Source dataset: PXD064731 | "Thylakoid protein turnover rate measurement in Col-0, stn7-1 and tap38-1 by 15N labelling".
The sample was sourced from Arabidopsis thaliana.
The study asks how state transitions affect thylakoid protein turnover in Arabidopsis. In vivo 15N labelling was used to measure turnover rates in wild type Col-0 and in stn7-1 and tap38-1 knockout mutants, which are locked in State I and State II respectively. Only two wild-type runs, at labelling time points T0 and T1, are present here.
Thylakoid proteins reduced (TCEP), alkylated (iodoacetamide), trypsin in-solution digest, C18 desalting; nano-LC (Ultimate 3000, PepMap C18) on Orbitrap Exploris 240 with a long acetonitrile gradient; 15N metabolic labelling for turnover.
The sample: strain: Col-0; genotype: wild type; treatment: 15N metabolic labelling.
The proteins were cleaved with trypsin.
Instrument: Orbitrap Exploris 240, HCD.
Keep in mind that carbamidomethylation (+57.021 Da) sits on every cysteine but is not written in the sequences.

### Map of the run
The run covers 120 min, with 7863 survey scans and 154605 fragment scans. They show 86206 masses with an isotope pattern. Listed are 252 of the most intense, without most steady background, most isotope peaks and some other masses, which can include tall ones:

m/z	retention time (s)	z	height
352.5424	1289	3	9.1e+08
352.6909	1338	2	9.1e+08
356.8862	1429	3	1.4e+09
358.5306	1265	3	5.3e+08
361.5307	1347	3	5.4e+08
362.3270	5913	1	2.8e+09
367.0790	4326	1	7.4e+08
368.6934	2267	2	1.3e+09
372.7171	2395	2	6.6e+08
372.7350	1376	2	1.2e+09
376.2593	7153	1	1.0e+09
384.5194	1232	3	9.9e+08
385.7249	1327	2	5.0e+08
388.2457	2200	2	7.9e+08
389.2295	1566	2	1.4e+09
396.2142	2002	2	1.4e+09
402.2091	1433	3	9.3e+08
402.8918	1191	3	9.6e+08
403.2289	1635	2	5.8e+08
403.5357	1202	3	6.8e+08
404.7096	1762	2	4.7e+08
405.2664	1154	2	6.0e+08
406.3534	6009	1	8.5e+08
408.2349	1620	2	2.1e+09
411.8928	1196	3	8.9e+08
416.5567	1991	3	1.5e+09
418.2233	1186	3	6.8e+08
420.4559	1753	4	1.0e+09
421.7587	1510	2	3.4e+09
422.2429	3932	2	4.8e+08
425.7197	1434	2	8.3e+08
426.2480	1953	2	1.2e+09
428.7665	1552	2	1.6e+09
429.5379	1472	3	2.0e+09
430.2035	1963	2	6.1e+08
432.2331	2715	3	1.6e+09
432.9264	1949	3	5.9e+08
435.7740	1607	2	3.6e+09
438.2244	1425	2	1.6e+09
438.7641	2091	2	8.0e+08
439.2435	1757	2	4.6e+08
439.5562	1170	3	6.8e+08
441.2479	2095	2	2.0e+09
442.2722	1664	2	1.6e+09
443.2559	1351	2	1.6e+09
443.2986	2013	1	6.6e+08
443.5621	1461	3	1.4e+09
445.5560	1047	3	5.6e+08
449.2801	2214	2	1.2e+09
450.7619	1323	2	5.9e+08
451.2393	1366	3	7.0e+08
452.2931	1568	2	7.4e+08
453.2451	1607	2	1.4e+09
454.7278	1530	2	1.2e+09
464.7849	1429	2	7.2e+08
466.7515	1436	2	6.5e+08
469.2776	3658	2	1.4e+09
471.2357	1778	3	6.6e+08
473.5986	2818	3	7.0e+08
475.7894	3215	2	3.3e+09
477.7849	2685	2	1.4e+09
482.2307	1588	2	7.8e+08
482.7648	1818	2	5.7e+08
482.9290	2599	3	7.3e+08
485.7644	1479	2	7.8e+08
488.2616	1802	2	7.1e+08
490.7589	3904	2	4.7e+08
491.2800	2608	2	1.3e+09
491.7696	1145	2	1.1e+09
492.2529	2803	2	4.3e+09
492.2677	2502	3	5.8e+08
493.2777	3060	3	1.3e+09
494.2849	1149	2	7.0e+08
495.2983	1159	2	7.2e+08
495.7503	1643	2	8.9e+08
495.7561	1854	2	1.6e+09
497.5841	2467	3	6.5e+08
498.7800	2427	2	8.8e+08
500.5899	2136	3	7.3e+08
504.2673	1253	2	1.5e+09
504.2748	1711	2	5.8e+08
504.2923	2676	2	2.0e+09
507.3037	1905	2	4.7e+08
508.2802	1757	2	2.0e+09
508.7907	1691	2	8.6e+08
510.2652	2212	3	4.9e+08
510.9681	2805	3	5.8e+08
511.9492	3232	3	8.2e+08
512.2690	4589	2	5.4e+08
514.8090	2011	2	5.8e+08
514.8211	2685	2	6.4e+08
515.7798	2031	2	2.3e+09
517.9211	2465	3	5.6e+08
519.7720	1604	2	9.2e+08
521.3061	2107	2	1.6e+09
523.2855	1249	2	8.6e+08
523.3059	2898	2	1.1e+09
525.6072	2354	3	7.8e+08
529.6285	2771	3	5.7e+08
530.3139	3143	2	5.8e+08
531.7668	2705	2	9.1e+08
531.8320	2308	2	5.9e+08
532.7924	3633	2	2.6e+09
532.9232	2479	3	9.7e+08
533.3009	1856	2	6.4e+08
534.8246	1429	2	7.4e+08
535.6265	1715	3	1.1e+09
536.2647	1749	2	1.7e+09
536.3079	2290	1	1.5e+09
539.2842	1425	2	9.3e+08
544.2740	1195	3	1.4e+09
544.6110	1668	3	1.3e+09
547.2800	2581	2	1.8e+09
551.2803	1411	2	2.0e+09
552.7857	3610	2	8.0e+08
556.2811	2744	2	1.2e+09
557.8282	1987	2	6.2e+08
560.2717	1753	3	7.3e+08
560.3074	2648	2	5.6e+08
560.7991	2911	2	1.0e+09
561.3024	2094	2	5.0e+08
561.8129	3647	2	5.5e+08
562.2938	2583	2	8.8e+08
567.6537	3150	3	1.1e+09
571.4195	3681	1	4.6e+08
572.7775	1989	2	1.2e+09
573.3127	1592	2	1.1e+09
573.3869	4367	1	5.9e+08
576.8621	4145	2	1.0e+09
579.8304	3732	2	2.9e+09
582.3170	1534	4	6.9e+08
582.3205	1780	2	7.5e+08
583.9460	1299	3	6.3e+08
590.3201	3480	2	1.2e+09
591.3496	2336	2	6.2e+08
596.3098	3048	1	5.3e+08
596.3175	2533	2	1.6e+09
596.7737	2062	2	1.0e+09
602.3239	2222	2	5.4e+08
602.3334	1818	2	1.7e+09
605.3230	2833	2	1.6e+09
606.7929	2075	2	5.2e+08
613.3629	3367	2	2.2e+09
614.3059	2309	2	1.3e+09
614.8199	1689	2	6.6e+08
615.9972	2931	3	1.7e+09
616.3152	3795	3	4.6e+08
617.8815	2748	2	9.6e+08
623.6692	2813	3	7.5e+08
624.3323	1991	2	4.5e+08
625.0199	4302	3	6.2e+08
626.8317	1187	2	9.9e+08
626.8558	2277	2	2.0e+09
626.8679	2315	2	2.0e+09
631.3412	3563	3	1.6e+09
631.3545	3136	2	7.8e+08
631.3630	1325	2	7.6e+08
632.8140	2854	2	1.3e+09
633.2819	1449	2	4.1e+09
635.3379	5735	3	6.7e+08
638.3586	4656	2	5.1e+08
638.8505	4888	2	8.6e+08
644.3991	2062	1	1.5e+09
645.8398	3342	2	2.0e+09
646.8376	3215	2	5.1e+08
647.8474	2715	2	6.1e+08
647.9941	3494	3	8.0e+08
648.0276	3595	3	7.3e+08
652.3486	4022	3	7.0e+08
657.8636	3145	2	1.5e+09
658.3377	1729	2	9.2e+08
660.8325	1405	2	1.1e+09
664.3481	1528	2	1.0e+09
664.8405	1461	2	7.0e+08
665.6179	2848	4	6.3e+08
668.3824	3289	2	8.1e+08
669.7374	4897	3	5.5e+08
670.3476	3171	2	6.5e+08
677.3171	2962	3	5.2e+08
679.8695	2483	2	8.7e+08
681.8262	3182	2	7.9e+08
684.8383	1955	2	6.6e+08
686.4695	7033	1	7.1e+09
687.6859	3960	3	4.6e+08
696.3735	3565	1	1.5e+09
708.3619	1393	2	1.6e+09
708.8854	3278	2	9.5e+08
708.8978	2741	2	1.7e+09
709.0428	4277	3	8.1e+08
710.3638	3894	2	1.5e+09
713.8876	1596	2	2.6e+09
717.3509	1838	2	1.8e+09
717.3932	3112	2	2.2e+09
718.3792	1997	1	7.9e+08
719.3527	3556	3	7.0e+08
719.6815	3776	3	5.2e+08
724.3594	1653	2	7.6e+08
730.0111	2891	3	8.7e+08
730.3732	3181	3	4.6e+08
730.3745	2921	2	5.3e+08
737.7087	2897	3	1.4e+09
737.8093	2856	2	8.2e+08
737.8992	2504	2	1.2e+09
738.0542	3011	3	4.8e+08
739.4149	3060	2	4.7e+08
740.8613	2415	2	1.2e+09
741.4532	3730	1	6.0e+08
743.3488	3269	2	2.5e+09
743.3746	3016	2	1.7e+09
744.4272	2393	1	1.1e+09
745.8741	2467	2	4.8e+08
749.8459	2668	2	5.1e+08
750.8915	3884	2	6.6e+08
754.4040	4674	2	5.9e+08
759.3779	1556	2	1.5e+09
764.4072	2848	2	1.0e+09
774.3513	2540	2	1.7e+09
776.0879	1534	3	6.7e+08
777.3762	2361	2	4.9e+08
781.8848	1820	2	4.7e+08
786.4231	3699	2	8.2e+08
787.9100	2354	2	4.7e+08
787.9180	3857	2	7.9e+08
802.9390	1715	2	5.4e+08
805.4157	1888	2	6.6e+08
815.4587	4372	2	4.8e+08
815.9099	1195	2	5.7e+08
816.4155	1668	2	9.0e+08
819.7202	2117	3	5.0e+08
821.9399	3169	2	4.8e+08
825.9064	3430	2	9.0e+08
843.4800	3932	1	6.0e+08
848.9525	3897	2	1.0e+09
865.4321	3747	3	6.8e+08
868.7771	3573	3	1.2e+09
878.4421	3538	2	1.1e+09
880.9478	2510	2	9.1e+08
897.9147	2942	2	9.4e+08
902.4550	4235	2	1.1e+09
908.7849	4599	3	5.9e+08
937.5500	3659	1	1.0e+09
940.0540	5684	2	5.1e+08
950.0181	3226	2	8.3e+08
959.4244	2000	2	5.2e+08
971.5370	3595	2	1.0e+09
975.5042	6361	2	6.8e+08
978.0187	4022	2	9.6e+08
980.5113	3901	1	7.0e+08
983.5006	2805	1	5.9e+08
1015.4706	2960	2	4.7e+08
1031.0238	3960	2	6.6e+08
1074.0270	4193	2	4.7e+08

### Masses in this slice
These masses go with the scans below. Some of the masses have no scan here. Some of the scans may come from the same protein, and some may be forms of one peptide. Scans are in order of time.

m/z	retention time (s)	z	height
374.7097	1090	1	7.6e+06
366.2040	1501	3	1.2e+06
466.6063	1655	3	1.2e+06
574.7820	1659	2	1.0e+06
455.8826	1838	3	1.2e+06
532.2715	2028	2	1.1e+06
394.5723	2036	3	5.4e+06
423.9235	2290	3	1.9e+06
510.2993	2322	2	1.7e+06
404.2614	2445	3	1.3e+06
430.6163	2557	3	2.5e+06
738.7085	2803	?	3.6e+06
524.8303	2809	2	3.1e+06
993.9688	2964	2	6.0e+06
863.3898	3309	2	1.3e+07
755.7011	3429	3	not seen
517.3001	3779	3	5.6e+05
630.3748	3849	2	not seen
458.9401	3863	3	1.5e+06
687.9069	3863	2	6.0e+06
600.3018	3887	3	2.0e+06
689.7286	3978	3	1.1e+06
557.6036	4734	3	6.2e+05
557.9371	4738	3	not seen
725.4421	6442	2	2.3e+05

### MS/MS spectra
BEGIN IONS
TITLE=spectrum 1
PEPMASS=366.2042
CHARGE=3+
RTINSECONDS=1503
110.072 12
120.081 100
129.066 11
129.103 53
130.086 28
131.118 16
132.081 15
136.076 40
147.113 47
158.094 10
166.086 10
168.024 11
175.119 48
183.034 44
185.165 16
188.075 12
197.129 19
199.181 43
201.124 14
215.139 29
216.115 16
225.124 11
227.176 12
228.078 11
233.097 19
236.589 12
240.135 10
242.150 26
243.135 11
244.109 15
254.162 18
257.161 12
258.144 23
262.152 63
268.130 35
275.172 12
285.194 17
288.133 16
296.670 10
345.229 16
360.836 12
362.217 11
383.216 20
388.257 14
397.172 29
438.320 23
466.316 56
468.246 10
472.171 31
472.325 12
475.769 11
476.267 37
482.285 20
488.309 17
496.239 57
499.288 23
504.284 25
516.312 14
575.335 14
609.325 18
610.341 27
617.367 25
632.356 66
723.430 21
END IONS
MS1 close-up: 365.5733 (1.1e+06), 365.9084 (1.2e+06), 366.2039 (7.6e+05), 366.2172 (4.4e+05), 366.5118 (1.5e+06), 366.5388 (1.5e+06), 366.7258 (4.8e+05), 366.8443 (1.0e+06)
Suggested sequence: MEILQVHAR - 90%
From: Probable inactive ATP-dependent zinc metalloprotease FTSHI 2, chloroplastic (FTSHI2, A8MPR5)
Labelled peaks:
110.072 → Imm-H
158.094 → y1-NH3
175.119 → y1
233.097 → a2
362.217 → y6++
383.216 → y3
482.285 → y4
610.341 → y5
723.430 → y6

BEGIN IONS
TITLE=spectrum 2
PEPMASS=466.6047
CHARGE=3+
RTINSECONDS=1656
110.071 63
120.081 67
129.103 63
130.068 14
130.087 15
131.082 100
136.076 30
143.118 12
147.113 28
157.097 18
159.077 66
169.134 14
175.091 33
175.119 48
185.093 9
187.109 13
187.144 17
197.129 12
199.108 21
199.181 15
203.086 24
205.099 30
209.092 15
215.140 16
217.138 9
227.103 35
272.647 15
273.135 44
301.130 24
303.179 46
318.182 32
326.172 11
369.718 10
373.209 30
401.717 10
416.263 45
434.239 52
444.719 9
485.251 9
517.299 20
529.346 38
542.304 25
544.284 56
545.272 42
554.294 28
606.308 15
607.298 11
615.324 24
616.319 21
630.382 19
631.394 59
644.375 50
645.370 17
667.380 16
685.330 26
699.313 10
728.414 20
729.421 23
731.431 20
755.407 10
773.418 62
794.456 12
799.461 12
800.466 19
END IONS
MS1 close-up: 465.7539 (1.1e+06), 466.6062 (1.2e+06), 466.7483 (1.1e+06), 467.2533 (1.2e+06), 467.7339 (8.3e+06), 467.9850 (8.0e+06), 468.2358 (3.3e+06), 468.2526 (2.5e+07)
Suggested sequence: KPQEALTLEQLK - 90%
From: Probable inactive ATP-dependent zinc metalloprotease FTSHI 2, chloroplastic (FTSHI2, A8MPR5)
Labelled peaks:
129.103 → y1-H2O
130.087 → y1-NH3
147.113 → y1
517.299 → y4
554.294 → b5
630.382 → y5
667.380 → b6
731.431 → y6

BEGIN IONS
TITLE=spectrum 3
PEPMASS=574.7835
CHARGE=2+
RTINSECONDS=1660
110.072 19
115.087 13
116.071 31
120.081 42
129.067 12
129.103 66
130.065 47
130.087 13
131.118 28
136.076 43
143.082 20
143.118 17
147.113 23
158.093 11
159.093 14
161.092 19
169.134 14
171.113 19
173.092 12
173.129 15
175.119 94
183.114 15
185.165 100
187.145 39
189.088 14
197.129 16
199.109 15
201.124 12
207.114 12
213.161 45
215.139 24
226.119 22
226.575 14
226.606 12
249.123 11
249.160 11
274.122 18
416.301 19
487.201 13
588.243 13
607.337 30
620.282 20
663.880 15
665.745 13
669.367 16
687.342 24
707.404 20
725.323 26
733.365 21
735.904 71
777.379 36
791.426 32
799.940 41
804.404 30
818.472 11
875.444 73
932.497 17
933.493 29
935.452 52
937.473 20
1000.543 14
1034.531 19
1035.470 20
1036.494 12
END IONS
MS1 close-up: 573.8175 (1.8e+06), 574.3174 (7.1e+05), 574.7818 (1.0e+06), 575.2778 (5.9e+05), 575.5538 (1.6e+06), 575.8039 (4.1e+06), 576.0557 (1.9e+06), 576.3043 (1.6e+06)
Suggested sequence: ICAAINMAER - 99%
From: Cytochrome P450, family 706, subfamily A, polypeptide 1 (CYP706A1, F4JLY4)
Labelled peaks:
158.093 → y1-NH3
175.119 → y1
274.122 → b2
620.282 → y5
733.365 → y6
804.404 → y7
875.444 → y8
1035.470 → y9

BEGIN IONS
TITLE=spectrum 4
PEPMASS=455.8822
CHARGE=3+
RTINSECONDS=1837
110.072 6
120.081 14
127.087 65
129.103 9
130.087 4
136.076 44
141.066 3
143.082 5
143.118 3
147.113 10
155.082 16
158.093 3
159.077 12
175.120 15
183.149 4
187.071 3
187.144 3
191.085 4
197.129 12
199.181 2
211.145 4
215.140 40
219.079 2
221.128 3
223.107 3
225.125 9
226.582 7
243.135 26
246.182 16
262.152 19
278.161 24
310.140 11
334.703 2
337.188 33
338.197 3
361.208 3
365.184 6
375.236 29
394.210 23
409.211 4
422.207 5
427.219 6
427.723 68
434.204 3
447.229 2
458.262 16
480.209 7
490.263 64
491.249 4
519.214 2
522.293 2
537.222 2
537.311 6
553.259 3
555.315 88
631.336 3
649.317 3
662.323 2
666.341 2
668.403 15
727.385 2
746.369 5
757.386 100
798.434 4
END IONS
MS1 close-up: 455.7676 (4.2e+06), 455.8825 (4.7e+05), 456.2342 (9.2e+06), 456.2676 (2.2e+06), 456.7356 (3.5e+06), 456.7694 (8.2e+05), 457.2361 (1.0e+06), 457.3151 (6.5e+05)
Suggested sequence: DAYSMACLHVAK - 90%
From: Lysine-specific demethylase JMJ30 (JMJ30, Q8RWR1)
Labelled peaks:
110.072 → Imm-H
129.103 → y1-H2O
130.087 → y1-NH3
136.076 → Imm-Y
147.113 → y1
159.077 → a2
187.071 → b2
727.385 → y6
798.434 → y7

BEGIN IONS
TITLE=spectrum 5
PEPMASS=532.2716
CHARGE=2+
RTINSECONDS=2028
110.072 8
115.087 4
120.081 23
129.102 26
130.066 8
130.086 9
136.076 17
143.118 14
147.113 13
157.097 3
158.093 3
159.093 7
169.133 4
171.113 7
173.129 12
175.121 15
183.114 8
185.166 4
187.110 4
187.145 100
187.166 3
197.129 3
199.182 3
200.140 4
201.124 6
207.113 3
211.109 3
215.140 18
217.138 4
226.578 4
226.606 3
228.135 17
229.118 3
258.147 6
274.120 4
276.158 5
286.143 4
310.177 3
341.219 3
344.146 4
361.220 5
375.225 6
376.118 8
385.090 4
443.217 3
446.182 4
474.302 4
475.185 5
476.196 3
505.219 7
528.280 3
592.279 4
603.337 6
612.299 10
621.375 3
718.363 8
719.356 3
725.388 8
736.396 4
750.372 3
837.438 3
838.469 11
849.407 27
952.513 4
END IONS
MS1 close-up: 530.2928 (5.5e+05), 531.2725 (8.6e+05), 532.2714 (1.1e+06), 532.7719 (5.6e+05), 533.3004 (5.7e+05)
Suggested sequence: TLMDEVVEK - 99%
From: Probable inactive ATP-dependent zinc metalloprotease FTSHI 2, chloroplastic (FTSHI2, A8MPR5)
Labelled peaks:
129.102 → y1-H2O
130.086 → y1-NH3
147.113 → y1
187.145 → a2
197.129 → b2-H2O
215.140 → b2
258.147 → y2-H2O
276.158 → y2
344.146 → int. DEV
375.225 → y3
376.118 → int. MDE
443.217 → int. DEVV
475.185 → int. MDEV
603.337 → y5
718.363 → y6
849.407 → y7

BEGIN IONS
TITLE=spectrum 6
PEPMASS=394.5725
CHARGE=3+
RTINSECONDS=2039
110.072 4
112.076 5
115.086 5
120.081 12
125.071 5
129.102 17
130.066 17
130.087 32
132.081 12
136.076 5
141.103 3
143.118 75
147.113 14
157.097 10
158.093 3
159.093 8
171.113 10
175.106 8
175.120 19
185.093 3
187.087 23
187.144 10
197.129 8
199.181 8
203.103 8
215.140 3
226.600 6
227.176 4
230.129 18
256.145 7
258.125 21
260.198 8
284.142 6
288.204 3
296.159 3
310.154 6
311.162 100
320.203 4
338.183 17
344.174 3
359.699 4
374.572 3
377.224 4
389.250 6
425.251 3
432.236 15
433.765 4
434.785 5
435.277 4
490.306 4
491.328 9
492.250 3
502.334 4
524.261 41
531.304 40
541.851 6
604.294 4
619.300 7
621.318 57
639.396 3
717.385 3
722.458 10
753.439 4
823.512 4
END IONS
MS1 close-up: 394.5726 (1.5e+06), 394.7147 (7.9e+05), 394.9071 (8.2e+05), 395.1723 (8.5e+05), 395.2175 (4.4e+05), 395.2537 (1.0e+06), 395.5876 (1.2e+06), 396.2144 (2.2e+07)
Suggested sequence: TTLLNHILTR - 90%
From: CobW C-terminal domain-containing protein (At1g80480, A0A654ESB2)
Labelled peaks:
110.072 → Imm-H
158.093 → y1-NH3
175.106 → a2
175.120 → y1
185.093 → b2-H2O
203.103 → b2
320.203 → y5++
377.224 → y6++
389.250 → y3
425.251 → y7-NH3++
433.765 → y7++
490.306 → y8++
502.334 → y4
639.396 → y5
753.439 → y6

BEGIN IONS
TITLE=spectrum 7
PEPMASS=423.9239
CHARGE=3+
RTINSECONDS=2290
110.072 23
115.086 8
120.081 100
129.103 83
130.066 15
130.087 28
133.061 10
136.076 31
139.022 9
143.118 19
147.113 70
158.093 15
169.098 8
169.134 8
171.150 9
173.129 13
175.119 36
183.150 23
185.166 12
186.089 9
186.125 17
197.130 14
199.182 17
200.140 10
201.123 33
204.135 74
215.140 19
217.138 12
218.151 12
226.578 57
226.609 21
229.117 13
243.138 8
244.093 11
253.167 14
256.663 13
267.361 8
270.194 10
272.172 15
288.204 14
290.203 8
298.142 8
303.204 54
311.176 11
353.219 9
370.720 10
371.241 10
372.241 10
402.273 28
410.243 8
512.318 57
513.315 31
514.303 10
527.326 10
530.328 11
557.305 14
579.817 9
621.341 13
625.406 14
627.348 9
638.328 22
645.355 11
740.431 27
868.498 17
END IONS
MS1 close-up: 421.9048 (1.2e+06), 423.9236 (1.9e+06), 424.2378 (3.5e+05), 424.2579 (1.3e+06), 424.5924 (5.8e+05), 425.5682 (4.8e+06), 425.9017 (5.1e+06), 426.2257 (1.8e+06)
Suggested sequence: IRLELDQVVGK - 99%
From: Cytochrome P450, family 706, subfamily A, polypeptide 1 (CYP706A1, F4JLY4)
Labelled peaks:
129.103 → y1-H2O
130.087 → y1-NH3
147.113 → y1
186.125 → y2-H2O
204.135 → y2
253.167 → b2-NH3
256.663 → b4++
270.194 → b2
303.204 → y3
370.720 → b6++
402.273 → y4
512.318 → b4
530.328 → y5
625.406 → b5
627.348 → y6-H2O
645.355 → y6
740.431 → b6
868.498 → b7

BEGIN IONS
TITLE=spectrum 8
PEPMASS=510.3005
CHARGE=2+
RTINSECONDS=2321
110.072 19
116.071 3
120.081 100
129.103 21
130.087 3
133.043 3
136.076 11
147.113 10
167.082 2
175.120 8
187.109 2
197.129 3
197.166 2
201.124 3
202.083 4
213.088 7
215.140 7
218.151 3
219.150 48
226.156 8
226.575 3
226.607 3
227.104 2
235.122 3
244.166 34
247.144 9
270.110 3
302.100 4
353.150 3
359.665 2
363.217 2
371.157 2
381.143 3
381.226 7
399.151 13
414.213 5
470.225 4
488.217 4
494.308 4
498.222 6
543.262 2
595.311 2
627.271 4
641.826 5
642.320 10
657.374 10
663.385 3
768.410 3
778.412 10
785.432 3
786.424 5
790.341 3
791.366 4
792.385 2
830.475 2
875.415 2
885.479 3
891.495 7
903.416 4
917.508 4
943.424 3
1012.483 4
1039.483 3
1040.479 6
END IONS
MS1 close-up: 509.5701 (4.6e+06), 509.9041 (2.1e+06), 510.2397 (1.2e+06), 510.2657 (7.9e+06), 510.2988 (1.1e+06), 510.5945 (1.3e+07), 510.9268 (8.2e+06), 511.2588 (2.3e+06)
Suggested sequence: KLDLLFDR - 99%
From: Cytochrome P450, family 706, subfamily A, polypeptide 1 (CYP706A1, F4JLY4)
Labelled peaks:
120.081 → Imm-F
175.120 → y1
663.385 → y5
778.412 → y6
891.495 → y7

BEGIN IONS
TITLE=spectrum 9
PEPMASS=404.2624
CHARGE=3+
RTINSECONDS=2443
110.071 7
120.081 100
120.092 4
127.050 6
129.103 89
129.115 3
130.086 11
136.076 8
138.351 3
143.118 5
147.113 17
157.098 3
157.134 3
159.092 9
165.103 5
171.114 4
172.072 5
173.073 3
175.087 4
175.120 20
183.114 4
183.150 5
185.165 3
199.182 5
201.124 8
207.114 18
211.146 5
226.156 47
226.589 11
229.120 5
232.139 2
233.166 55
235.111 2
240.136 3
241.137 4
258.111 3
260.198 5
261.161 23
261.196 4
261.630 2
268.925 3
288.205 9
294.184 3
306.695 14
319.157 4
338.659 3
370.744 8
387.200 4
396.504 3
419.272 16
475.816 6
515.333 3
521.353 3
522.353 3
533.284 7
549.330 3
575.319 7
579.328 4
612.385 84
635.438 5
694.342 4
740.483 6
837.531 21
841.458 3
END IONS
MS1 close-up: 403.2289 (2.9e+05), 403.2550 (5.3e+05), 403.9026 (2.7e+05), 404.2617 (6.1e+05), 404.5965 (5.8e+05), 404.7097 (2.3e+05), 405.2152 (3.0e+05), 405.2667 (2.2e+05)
Suggested sequence: IFIPKPGLIGR - 99%
From: Probable inactive ATP-dependent zinc metalloprotease FTSHI 2, chloroplastic (FTSHI2, A8MPR5)
Labelled peaks:
120.081 → Imm-F
129.115 → Imm-R
143.118 → int. GL-CO
171.114 → int. GL
175.120 → y1
183.150 → int. IP-CO
211.146 → int. IP
226.156 → int. PK
232.139 → y2
233.166 → a2
261.161 → b2
306.695 → y6++
370.744 → y7++
419.272 → y8++
475.816 → y9++
515.333 → y5
612.385 → y6
740.483 → y7
837.531 → y8

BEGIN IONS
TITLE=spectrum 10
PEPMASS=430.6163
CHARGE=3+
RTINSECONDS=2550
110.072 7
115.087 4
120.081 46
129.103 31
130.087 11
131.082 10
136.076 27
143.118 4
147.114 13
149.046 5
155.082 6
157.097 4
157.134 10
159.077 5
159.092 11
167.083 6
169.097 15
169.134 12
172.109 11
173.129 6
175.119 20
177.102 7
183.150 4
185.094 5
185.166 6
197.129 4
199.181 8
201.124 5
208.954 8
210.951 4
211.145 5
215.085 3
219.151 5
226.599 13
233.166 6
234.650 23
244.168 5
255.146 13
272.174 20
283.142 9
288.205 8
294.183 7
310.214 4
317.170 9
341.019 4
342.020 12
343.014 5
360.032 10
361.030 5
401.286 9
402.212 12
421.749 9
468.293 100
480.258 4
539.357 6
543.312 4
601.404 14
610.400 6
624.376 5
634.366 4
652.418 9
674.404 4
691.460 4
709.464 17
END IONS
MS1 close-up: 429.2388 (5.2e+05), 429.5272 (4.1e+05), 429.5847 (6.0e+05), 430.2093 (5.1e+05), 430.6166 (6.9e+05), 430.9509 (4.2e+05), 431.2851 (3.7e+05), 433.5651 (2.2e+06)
Suggested sequence: LKSPLVAIPVPR - 65%; or LKSPLVALPVPR - 30%
From: Cytochrome P450, family 706, subfamily A, polypeptide 1 (CYP706A1, F4JLY4)
Labelled peaks (top candidate):
175.119 → y1
234.650 → y4++
255.146 → y2-NH3
272.174 → y2
294.183 → int. PVP
310.214 → int. PLV
468.293 → y4
539.357 → b5
652.418 → y6
691.460 → b7-H2O
709.464 → b7

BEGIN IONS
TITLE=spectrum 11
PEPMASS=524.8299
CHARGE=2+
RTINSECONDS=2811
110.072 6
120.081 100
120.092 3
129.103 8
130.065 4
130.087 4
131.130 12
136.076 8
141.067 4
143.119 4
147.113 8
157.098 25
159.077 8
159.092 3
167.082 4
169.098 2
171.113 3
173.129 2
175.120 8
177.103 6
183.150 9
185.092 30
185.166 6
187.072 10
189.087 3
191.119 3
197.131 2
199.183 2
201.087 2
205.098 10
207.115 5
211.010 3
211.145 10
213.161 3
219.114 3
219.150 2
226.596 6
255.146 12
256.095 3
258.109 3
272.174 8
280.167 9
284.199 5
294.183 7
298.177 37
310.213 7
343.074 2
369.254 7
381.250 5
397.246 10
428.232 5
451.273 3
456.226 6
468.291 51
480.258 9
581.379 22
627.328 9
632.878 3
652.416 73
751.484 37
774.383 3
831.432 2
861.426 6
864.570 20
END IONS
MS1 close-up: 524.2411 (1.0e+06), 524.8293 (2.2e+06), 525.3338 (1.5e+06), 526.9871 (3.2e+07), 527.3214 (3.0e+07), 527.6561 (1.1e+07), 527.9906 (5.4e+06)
Suggested sequence: SPLVAIPVPR - 65%; or SPLVALPVPR - 30%
From: Cytochrome P450, family 706, subfamily A, polypeptide 1 (CYP706A1, F4JLY4)
Labelled peaks (top candidate):
143.119 → int. VA-CO
157.098 → a2
167.082 → b2-H2O
171.113 → int. VA
175.120 → y1
183.150 → int. PL-CO
185.092 → b2
185.166 → int. LV-CO
197.131 → int. PV
211.145 → int. PL
213.161 → int. LV
255.146 → y2-NH3
272.174 → y2
280.167 → b3-H2O
284.199 → int. LVA
294.183 → int. PVP
298.177 → b3
310.213 → int. PLV
369.254 → a4
381.250 → int. PLVA
397.246 → b4
468.291 → y4
581.379 → y5
652.416 → y6
751.484 → y7
864.570 → y8

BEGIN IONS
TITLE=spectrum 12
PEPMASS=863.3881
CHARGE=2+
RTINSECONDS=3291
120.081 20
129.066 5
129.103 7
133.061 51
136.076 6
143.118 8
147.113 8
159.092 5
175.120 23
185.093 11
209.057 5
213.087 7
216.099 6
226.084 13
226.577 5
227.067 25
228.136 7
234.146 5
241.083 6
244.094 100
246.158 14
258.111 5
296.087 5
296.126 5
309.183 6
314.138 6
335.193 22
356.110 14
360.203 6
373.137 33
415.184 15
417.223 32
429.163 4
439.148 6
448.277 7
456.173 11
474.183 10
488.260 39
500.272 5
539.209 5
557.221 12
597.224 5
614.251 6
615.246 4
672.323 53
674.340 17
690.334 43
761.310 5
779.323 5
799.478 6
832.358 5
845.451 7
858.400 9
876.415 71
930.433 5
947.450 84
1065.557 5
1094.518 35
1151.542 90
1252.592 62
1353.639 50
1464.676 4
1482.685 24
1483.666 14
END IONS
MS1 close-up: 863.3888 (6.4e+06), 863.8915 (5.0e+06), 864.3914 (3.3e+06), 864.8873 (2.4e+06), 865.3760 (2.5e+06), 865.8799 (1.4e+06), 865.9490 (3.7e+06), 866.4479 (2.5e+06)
Suggested sequence: no confident match

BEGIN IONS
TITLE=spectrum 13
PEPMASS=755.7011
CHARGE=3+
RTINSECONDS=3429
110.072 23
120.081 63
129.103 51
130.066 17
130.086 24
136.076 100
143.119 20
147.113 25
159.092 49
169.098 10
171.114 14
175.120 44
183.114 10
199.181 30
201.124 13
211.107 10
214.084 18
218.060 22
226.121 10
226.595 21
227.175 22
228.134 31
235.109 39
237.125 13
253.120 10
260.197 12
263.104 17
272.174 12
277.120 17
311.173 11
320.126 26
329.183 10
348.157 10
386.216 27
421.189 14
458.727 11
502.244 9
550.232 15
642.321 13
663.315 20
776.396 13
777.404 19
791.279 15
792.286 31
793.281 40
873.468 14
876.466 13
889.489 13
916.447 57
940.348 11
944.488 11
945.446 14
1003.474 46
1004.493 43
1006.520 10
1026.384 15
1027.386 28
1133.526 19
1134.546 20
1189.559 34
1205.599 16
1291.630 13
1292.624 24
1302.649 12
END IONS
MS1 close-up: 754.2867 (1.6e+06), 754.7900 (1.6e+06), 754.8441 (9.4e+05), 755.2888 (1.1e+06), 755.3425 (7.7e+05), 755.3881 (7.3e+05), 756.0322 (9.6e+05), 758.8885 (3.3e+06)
Suggested sequence: INTYGGEDILWSPYGTHWR - 90%
From: Cytochrome P450, family 706, subfamily A, polypeptide 1 (CYP706A1, F4JLY4)
Labelled peaks:
110.072 → Imm-H
136.076 → Imm-Y
159.092 → Imm-W
175.120 → y1
211.107 → b2-NH3
228.134 → b2
311.173 → b3-H2O
329.183 → b3
348.157 → int. SPY
458.727 → y7++
502.244 → y8++
916.447 → y7
945.446 → b9-H2O
1003.474 → y8
1189.559 → y9
1302.649 → y10

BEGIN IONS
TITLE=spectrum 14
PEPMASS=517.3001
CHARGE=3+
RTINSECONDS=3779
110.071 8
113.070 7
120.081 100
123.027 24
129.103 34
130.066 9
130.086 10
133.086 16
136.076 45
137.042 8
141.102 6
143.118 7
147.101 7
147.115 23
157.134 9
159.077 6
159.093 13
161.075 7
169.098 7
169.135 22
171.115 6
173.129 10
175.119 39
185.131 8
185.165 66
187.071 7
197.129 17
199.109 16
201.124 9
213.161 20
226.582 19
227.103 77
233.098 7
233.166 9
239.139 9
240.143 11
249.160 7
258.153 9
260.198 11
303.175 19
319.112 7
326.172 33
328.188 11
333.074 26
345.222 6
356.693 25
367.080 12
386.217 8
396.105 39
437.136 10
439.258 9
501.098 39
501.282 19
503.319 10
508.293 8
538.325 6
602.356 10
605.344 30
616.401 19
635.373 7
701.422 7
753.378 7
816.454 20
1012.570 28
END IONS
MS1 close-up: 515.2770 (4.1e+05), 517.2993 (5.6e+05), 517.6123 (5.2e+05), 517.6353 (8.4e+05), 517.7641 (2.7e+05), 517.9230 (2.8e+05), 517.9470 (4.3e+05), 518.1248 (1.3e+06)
Suggested sequence: LVPEVPVDVNEVLK - 99%
From: a variant or close relative of Lysine-specific demethylase JMJ30 (JMJ30, Q8RWR1)
Labelled peaks:
129.103 → y1-H2O
130.086 → y1-NH3
147.115 → y1
185.165 → a2
213.161 → b2
260.198 → y2
439.258 → b4
538.325 → b5
602.356 → y5
635.373 → b6
701.422 → y6
816.454 → y7
1012.570 → y9

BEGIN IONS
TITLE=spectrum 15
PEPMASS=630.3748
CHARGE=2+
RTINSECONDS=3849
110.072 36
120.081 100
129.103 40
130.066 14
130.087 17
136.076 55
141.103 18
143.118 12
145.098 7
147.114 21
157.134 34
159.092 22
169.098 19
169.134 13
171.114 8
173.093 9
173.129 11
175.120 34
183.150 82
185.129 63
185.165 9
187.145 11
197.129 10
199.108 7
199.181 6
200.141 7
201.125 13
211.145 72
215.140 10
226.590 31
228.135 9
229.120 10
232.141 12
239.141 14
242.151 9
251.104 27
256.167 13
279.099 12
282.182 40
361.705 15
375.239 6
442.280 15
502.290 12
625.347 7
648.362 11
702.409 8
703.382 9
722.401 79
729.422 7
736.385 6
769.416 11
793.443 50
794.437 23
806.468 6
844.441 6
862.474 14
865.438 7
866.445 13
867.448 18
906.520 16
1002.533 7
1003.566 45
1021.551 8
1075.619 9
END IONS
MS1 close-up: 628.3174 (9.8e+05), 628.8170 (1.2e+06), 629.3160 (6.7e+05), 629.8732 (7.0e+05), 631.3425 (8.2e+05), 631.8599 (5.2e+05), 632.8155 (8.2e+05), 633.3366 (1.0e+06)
Suggested sequence: LAAPIAPFFVGR selected as M+1 - 99%
From: DUF676 domain-containing protein (At1g29120, A0A384LQC8)
Labelled peaks:
120.081 → Imm-F
157.134 → a2
175.120 → y1
185.129 → b2
232.141 → y2
256.167 → b3
282.182 → int. API
361.705 → y6++
502.290 → y9++
625.347 → y5
722.401 → y6
793.443 → y7
906.520 → y8
1003.566 → y9

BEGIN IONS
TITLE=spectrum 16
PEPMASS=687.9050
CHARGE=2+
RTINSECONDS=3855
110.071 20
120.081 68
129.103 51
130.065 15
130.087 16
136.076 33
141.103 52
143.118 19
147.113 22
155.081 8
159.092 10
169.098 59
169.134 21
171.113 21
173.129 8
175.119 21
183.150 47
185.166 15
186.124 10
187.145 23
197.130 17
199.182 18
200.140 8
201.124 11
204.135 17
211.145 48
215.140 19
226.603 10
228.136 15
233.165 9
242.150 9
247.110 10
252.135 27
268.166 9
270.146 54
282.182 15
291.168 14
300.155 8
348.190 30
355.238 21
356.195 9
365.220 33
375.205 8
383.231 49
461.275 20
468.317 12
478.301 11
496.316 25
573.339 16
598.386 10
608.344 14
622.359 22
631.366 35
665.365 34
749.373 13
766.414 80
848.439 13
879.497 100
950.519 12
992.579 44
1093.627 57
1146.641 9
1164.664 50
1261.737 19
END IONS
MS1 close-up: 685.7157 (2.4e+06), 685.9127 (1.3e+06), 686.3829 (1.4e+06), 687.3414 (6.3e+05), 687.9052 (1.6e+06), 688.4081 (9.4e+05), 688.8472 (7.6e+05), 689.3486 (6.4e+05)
Suggested sequence: IPATIITGFLGSGK - 99%
From: CobW C-terminal domain-containing protein (At1g80480, A0A654ESB2)
Labelled peaks:
120.081 → Imm-F
129.103 → y1-H2O
130.087 → y1-NH3
141.103 → int. PA-CO
143.118 → int. LG-CO
147.113 → y1
169.098 → int. PA
171.113 → int. LG
183.150 → a2
186.124 → y2-H2O
187.145 → int. TI-CO
197.130 → int. TI-H2O
204.135 → y2
211.145 → b2
215.140 → int. TI
252.135 → int. PAT-H2O
270.146 → int. PAT
282.182 → b3
291.168 → y3
348.190 → y4
355.238 → a4
365.220 → b4-H2O
375.205 → int. GFLG
383.231 → b4
461.275 → y5
468.317 → a5
478.301 → b5-H2O
496.316 → b5
608.344 → y6
622.359 → y13-H2O++
631.366 → y13++
665.365 → y7
766.414 → y8
879.497 → y9
992.579 → y10
1093.627 → y11
1164.664 → y12
1261.737 → y13

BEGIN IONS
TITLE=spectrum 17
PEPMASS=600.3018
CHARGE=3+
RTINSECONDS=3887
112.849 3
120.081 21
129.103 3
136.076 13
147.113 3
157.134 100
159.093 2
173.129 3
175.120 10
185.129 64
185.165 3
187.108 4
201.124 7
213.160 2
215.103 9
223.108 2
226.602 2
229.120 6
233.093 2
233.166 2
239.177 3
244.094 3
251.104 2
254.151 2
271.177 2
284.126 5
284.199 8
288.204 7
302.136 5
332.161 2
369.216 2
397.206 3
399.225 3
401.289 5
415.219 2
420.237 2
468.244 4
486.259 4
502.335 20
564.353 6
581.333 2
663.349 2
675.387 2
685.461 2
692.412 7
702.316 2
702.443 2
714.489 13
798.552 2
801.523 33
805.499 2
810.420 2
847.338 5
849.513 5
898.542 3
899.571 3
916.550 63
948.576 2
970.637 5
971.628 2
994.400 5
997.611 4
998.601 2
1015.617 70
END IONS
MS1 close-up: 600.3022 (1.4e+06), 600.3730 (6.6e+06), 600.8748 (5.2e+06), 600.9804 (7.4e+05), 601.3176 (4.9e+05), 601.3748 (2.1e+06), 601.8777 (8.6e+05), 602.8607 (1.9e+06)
Suggested sequence: KSEEEEDFLQYLLR - 99%
From: Cytochrome P450, family 706, subfamily A, polypeptide 1 (CYP706A1, F4JLY4)
Labelled peaks:
120.081 → Imm-F
136.076 → Imm-Y
175.120 → y1
271.177 → y2-NH3
288.204 → y2
302.136 → b5++
401.289 → y3
564.353 → y4
663.349 → y10++
675.387 → y5-NH3
692.412 → y5
805.499 → y6
847.338 → b7
994.400 → b8
Likely interfering peptide: AIVDSIVTIIR, 2+, precursor 600.37. Ions: b2 185.129, b3 284.199, b4 399.225, b5 486.259, y4 502.335, y6 714.489, y7 801.523, y8 916.550, y9 1015.617

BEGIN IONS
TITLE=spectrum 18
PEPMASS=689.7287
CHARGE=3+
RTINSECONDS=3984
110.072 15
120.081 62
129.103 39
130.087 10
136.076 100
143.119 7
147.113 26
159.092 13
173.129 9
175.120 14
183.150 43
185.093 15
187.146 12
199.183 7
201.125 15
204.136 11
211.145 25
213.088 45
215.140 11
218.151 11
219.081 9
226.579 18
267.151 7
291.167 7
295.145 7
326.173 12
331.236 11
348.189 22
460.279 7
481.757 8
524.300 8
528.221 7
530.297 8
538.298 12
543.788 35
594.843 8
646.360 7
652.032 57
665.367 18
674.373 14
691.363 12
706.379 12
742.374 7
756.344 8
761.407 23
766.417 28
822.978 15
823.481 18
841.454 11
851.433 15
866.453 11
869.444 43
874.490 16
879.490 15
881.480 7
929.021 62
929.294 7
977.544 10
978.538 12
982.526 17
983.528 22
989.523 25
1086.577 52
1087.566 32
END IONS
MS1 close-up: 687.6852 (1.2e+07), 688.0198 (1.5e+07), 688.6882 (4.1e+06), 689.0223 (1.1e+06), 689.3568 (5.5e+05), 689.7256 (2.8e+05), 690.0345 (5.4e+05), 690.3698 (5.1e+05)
Relative to scan 16, the neutral mass is about 692.37 Da heavier. Shared peaks include scan 16's b2, y1, y2, y3, y4, y7, y8 and y9. Shifted by that mass, divided by the ion's charge: scan 16's y13++ to 977.544 (y19++ here).
Suggested sequence: IPPDNRIPATIITGFLGSGK - 99%
From: CobW C-terminal domain-containing protein (At1g80480, A0A654ESB2)
Labelled peaks:
120.081 → Imm-F
129.103 → y1-H2O
130.087 → y1-NH3
147.113 → y1
183.150 → a2
204.136 → y2
211.145 → b2
291.167 → y3
348.189 → y4
538.298 → b10++
594.843 → b11++
652.032 → y19+++
665.367 → y7
766.417 → y8
822.978 → y16++
823.481 → y16++ isotope
879.490 → y9
929.021 → y18++
977.544 → y19++
Likely interfering peptide: KFETLSYLPDLSDVELAK, 3+, precursor 690.03. Ions: y2 218.151, y3 331.236, y4 460.279, y6 674.373, b6 706.379, y7 761.407, b7 869.444, y8 874.490, b8 982.526, y9 989.523, y10 1086.577

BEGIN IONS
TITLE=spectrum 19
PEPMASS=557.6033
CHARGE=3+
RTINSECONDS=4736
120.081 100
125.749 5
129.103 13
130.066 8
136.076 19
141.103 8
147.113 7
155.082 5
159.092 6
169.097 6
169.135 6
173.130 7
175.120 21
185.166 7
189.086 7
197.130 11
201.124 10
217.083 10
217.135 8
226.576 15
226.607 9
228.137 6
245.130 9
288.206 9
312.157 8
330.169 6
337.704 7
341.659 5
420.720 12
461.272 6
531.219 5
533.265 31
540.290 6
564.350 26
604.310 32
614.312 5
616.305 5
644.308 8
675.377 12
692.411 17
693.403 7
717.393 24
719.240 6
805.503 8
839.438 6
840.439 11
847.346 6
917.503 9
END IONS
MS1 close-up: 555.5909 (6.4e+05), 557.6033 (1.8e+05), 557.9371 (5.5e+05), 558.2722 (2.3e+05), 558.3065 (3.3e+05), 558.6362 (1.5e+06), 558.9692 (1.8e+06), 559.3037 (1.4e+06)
Relative to scan 17, this peptide measures about 128.10 Da lighter. The peaks in common include that scan's y1, y2, y4, y5 and y6. Shifted by that mass: that scan's b7 to 719.240 (b6 here).
Suggested sequence: SEEEEDFLQYLLR - 99%
From: Cytochrome P450, family 706, subfamily A, polypeptide 1 (CYP706A1, F4JLY4)
Labelled peaks:
120.081 → Imm-F
136.076 → Imm-Y
175.120 → y1
189.086 → a2
217.083 → b2
288.206 → y2
564.350 → y4
675.377 → y5-NH3
692.411 → y5
719.240 → b6
805.503 → y6

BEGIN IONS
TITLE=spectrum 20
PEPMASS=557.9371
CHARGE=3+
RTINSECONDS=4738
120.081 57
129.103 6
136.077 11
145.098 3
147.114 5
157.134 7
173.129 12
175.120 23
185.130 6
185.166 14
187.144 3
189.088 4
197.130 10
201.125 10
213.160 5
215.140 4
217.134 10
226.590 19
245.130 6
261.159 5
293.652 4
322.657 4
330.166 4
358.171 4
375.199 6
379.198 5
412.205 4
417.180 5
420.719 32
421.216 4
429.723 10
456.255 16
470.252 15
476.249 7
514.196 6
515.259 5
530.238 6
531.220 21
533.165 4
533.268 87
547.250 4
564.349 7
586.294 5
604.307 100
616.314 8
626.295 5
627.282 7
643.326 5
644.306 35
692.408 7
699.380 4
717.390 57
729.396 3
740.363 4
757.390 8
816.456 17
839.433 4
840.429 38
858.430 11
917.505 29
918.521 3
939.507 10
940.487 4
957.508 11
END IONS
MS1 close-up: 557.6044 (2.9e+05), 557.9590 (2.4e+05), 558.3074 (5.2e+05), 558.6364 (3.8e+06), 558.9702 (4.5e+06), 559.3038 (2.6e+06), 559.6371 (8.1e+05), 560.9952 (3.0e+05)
Suggested sequence: SEEEEDFLQYLLR selected as M+1 - 40%; or something unlisted - 60%
From: Cytochrome P450, family 706, subfamily A, polypeptide 1 (CYP706A1, F4JLY4), if the peptide is right
Labelled peaks:
120.081 → Imm-F
136.077 → Imm-Y
175.120 → y1
189.088 → a2
564.349 → y4
692.408 → y5

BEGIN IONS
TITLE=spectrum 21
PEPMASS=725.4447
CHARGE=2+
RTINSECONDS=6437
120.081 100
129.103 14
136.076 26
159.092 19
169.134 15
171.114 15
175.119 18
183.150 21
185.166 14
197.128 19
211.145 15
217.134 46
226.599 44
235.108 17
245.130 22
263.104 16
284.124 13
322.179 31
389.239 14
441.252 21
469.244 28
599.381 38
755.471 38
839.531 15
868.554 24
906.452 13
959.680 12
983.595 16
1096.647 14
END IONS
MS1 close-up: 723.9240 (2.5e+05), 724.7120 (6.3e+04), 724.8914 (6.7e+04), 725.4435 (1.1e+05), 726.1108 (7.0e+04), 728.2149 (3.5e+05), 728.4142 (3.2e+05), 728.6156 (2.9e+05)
Suggested sequence: [Gln->pyro-Glu]-QLPFLLGVPILEK - 99%
From: DUF676 domain-containing protein (At1g29120, A0A384LQC8)
Labelled peaks:
120.081 → Imm-F
129.103 → y1-H2O
171.114 → int. LG
183.150 → int. LP-CO
197.128 → a2
211.145 → int. LP
217.134 → int. PF-CO
245.130 → int. PF
322.179 → b3
389.239 → y3
441.252 → a4
469.244 → b4
599.381 → y5
755.471 → y7
868.554 → y8

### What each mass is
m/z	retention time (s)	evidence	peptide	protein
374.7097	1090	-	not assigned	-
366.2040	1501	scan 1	MEILQVHAR	FTSHI2
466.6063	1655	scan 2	KPQEALTLEQLK	FTSHI2
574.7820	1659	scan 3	ICAAINMAER	CYP706A1
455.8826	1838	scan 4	DAYSMACLHVAK	JMJ30
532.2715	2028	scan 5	TLMDEVVEK	FTSHI2
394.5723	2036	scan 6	TTLLNHILTR	CobW C-terminal domain-containing protein (A0A654ESB2)
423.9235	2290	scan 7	IRLELDQVVGK	CYP706A1
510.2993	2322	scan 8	KLDLLFDR	CYP706A1
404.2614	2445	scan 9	IFIPKPGLIGR	FTSHI2
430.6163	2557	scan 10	LKSPLVAIPVPR (I or L uncertain)	CYP706A1
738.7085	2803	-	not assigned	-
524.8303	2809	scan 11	SPLVAIPVPR (I or L uncertain)	CYP706A1
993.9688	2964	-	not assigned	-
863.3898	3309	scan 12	not assigned	-
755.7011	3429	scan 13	INTYGGEDILWSPYGTHWR	CYP706A1
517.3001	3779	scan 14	LVPEVPVDVNEVLK	a variant or close relative of JMJ30
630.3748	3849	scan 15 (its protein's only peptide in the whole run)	LAAPIAPFFVGR selected as M+1	DUF676 domain-containing protein (A0A384LQC8) (rests on one peptide)
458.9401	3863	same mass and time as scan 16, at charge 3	IPATIITGFLGSGK	CobW C-terminal domain-containing protein (A0A654ESB2)
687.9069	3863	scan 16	IPATIITGFLGSGK	CobW C-terminal domain-containing protein (A0A654ESB2)
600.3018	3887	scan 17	KSEEEEDFLQYLLR	CYP706A1
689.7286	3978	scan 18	IPPDNRIPATIITGFLGSGK	CobW C-terminal domain-containing protein (A0A654ESB2)
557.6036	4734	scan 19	SEEEEDFLQYLLR	CYP706A1
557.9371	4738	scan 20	SEEEEDFLQYLLR selected as M+1 (only a guess)	CYP706A1, if the peptide is right
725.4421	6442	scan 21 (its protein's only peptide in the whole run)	[Gln->pyro-Glu]-QLPFLLGVPILEK	DUF676 domain-containing protein (A0A384LQC8) (rests on one peptide)

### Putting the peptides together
- Scans 1, 2, 5 and 9: 4 peptides of Probable inactive ATP-dependent zinc metalloprotease FTSHI 2, chloroplastic (FTSHI2, A8MPR5). These scans cover residues 92-103, 575-594 and 812-820 of its 876 residues.
- Scans 3, 7, 8, 10, 11, 13, 17 and 19: 8 peptides of Cytochrome P450, family 706, subfamily A, polypeptide 1 (CYP706A1, F4JLY4). These scans cover residues 160-178, 298-305, 317-330, 381-391, 493-502 and 537-548 of its 557 residues. Scan 20 may belong here too.
- Scans 4 and 14: 2 peptides of Lysine-specific demethylase JMJ30 (JMJ30, Q8RWR1) or of its close relatives.
- Scans 6, 16 and 18: 3 peptides of CobW C-terminal domain-containing protein (At1g80480, A0A654ESB2). These scans cover residues 83-112 of its 444 residues.
- Scans 15 and 21: 2 peptides of DUF676 domain-containing protein (At1g29120, A0A384LQC8). These scans cover residues 242-266 of its 456 residues.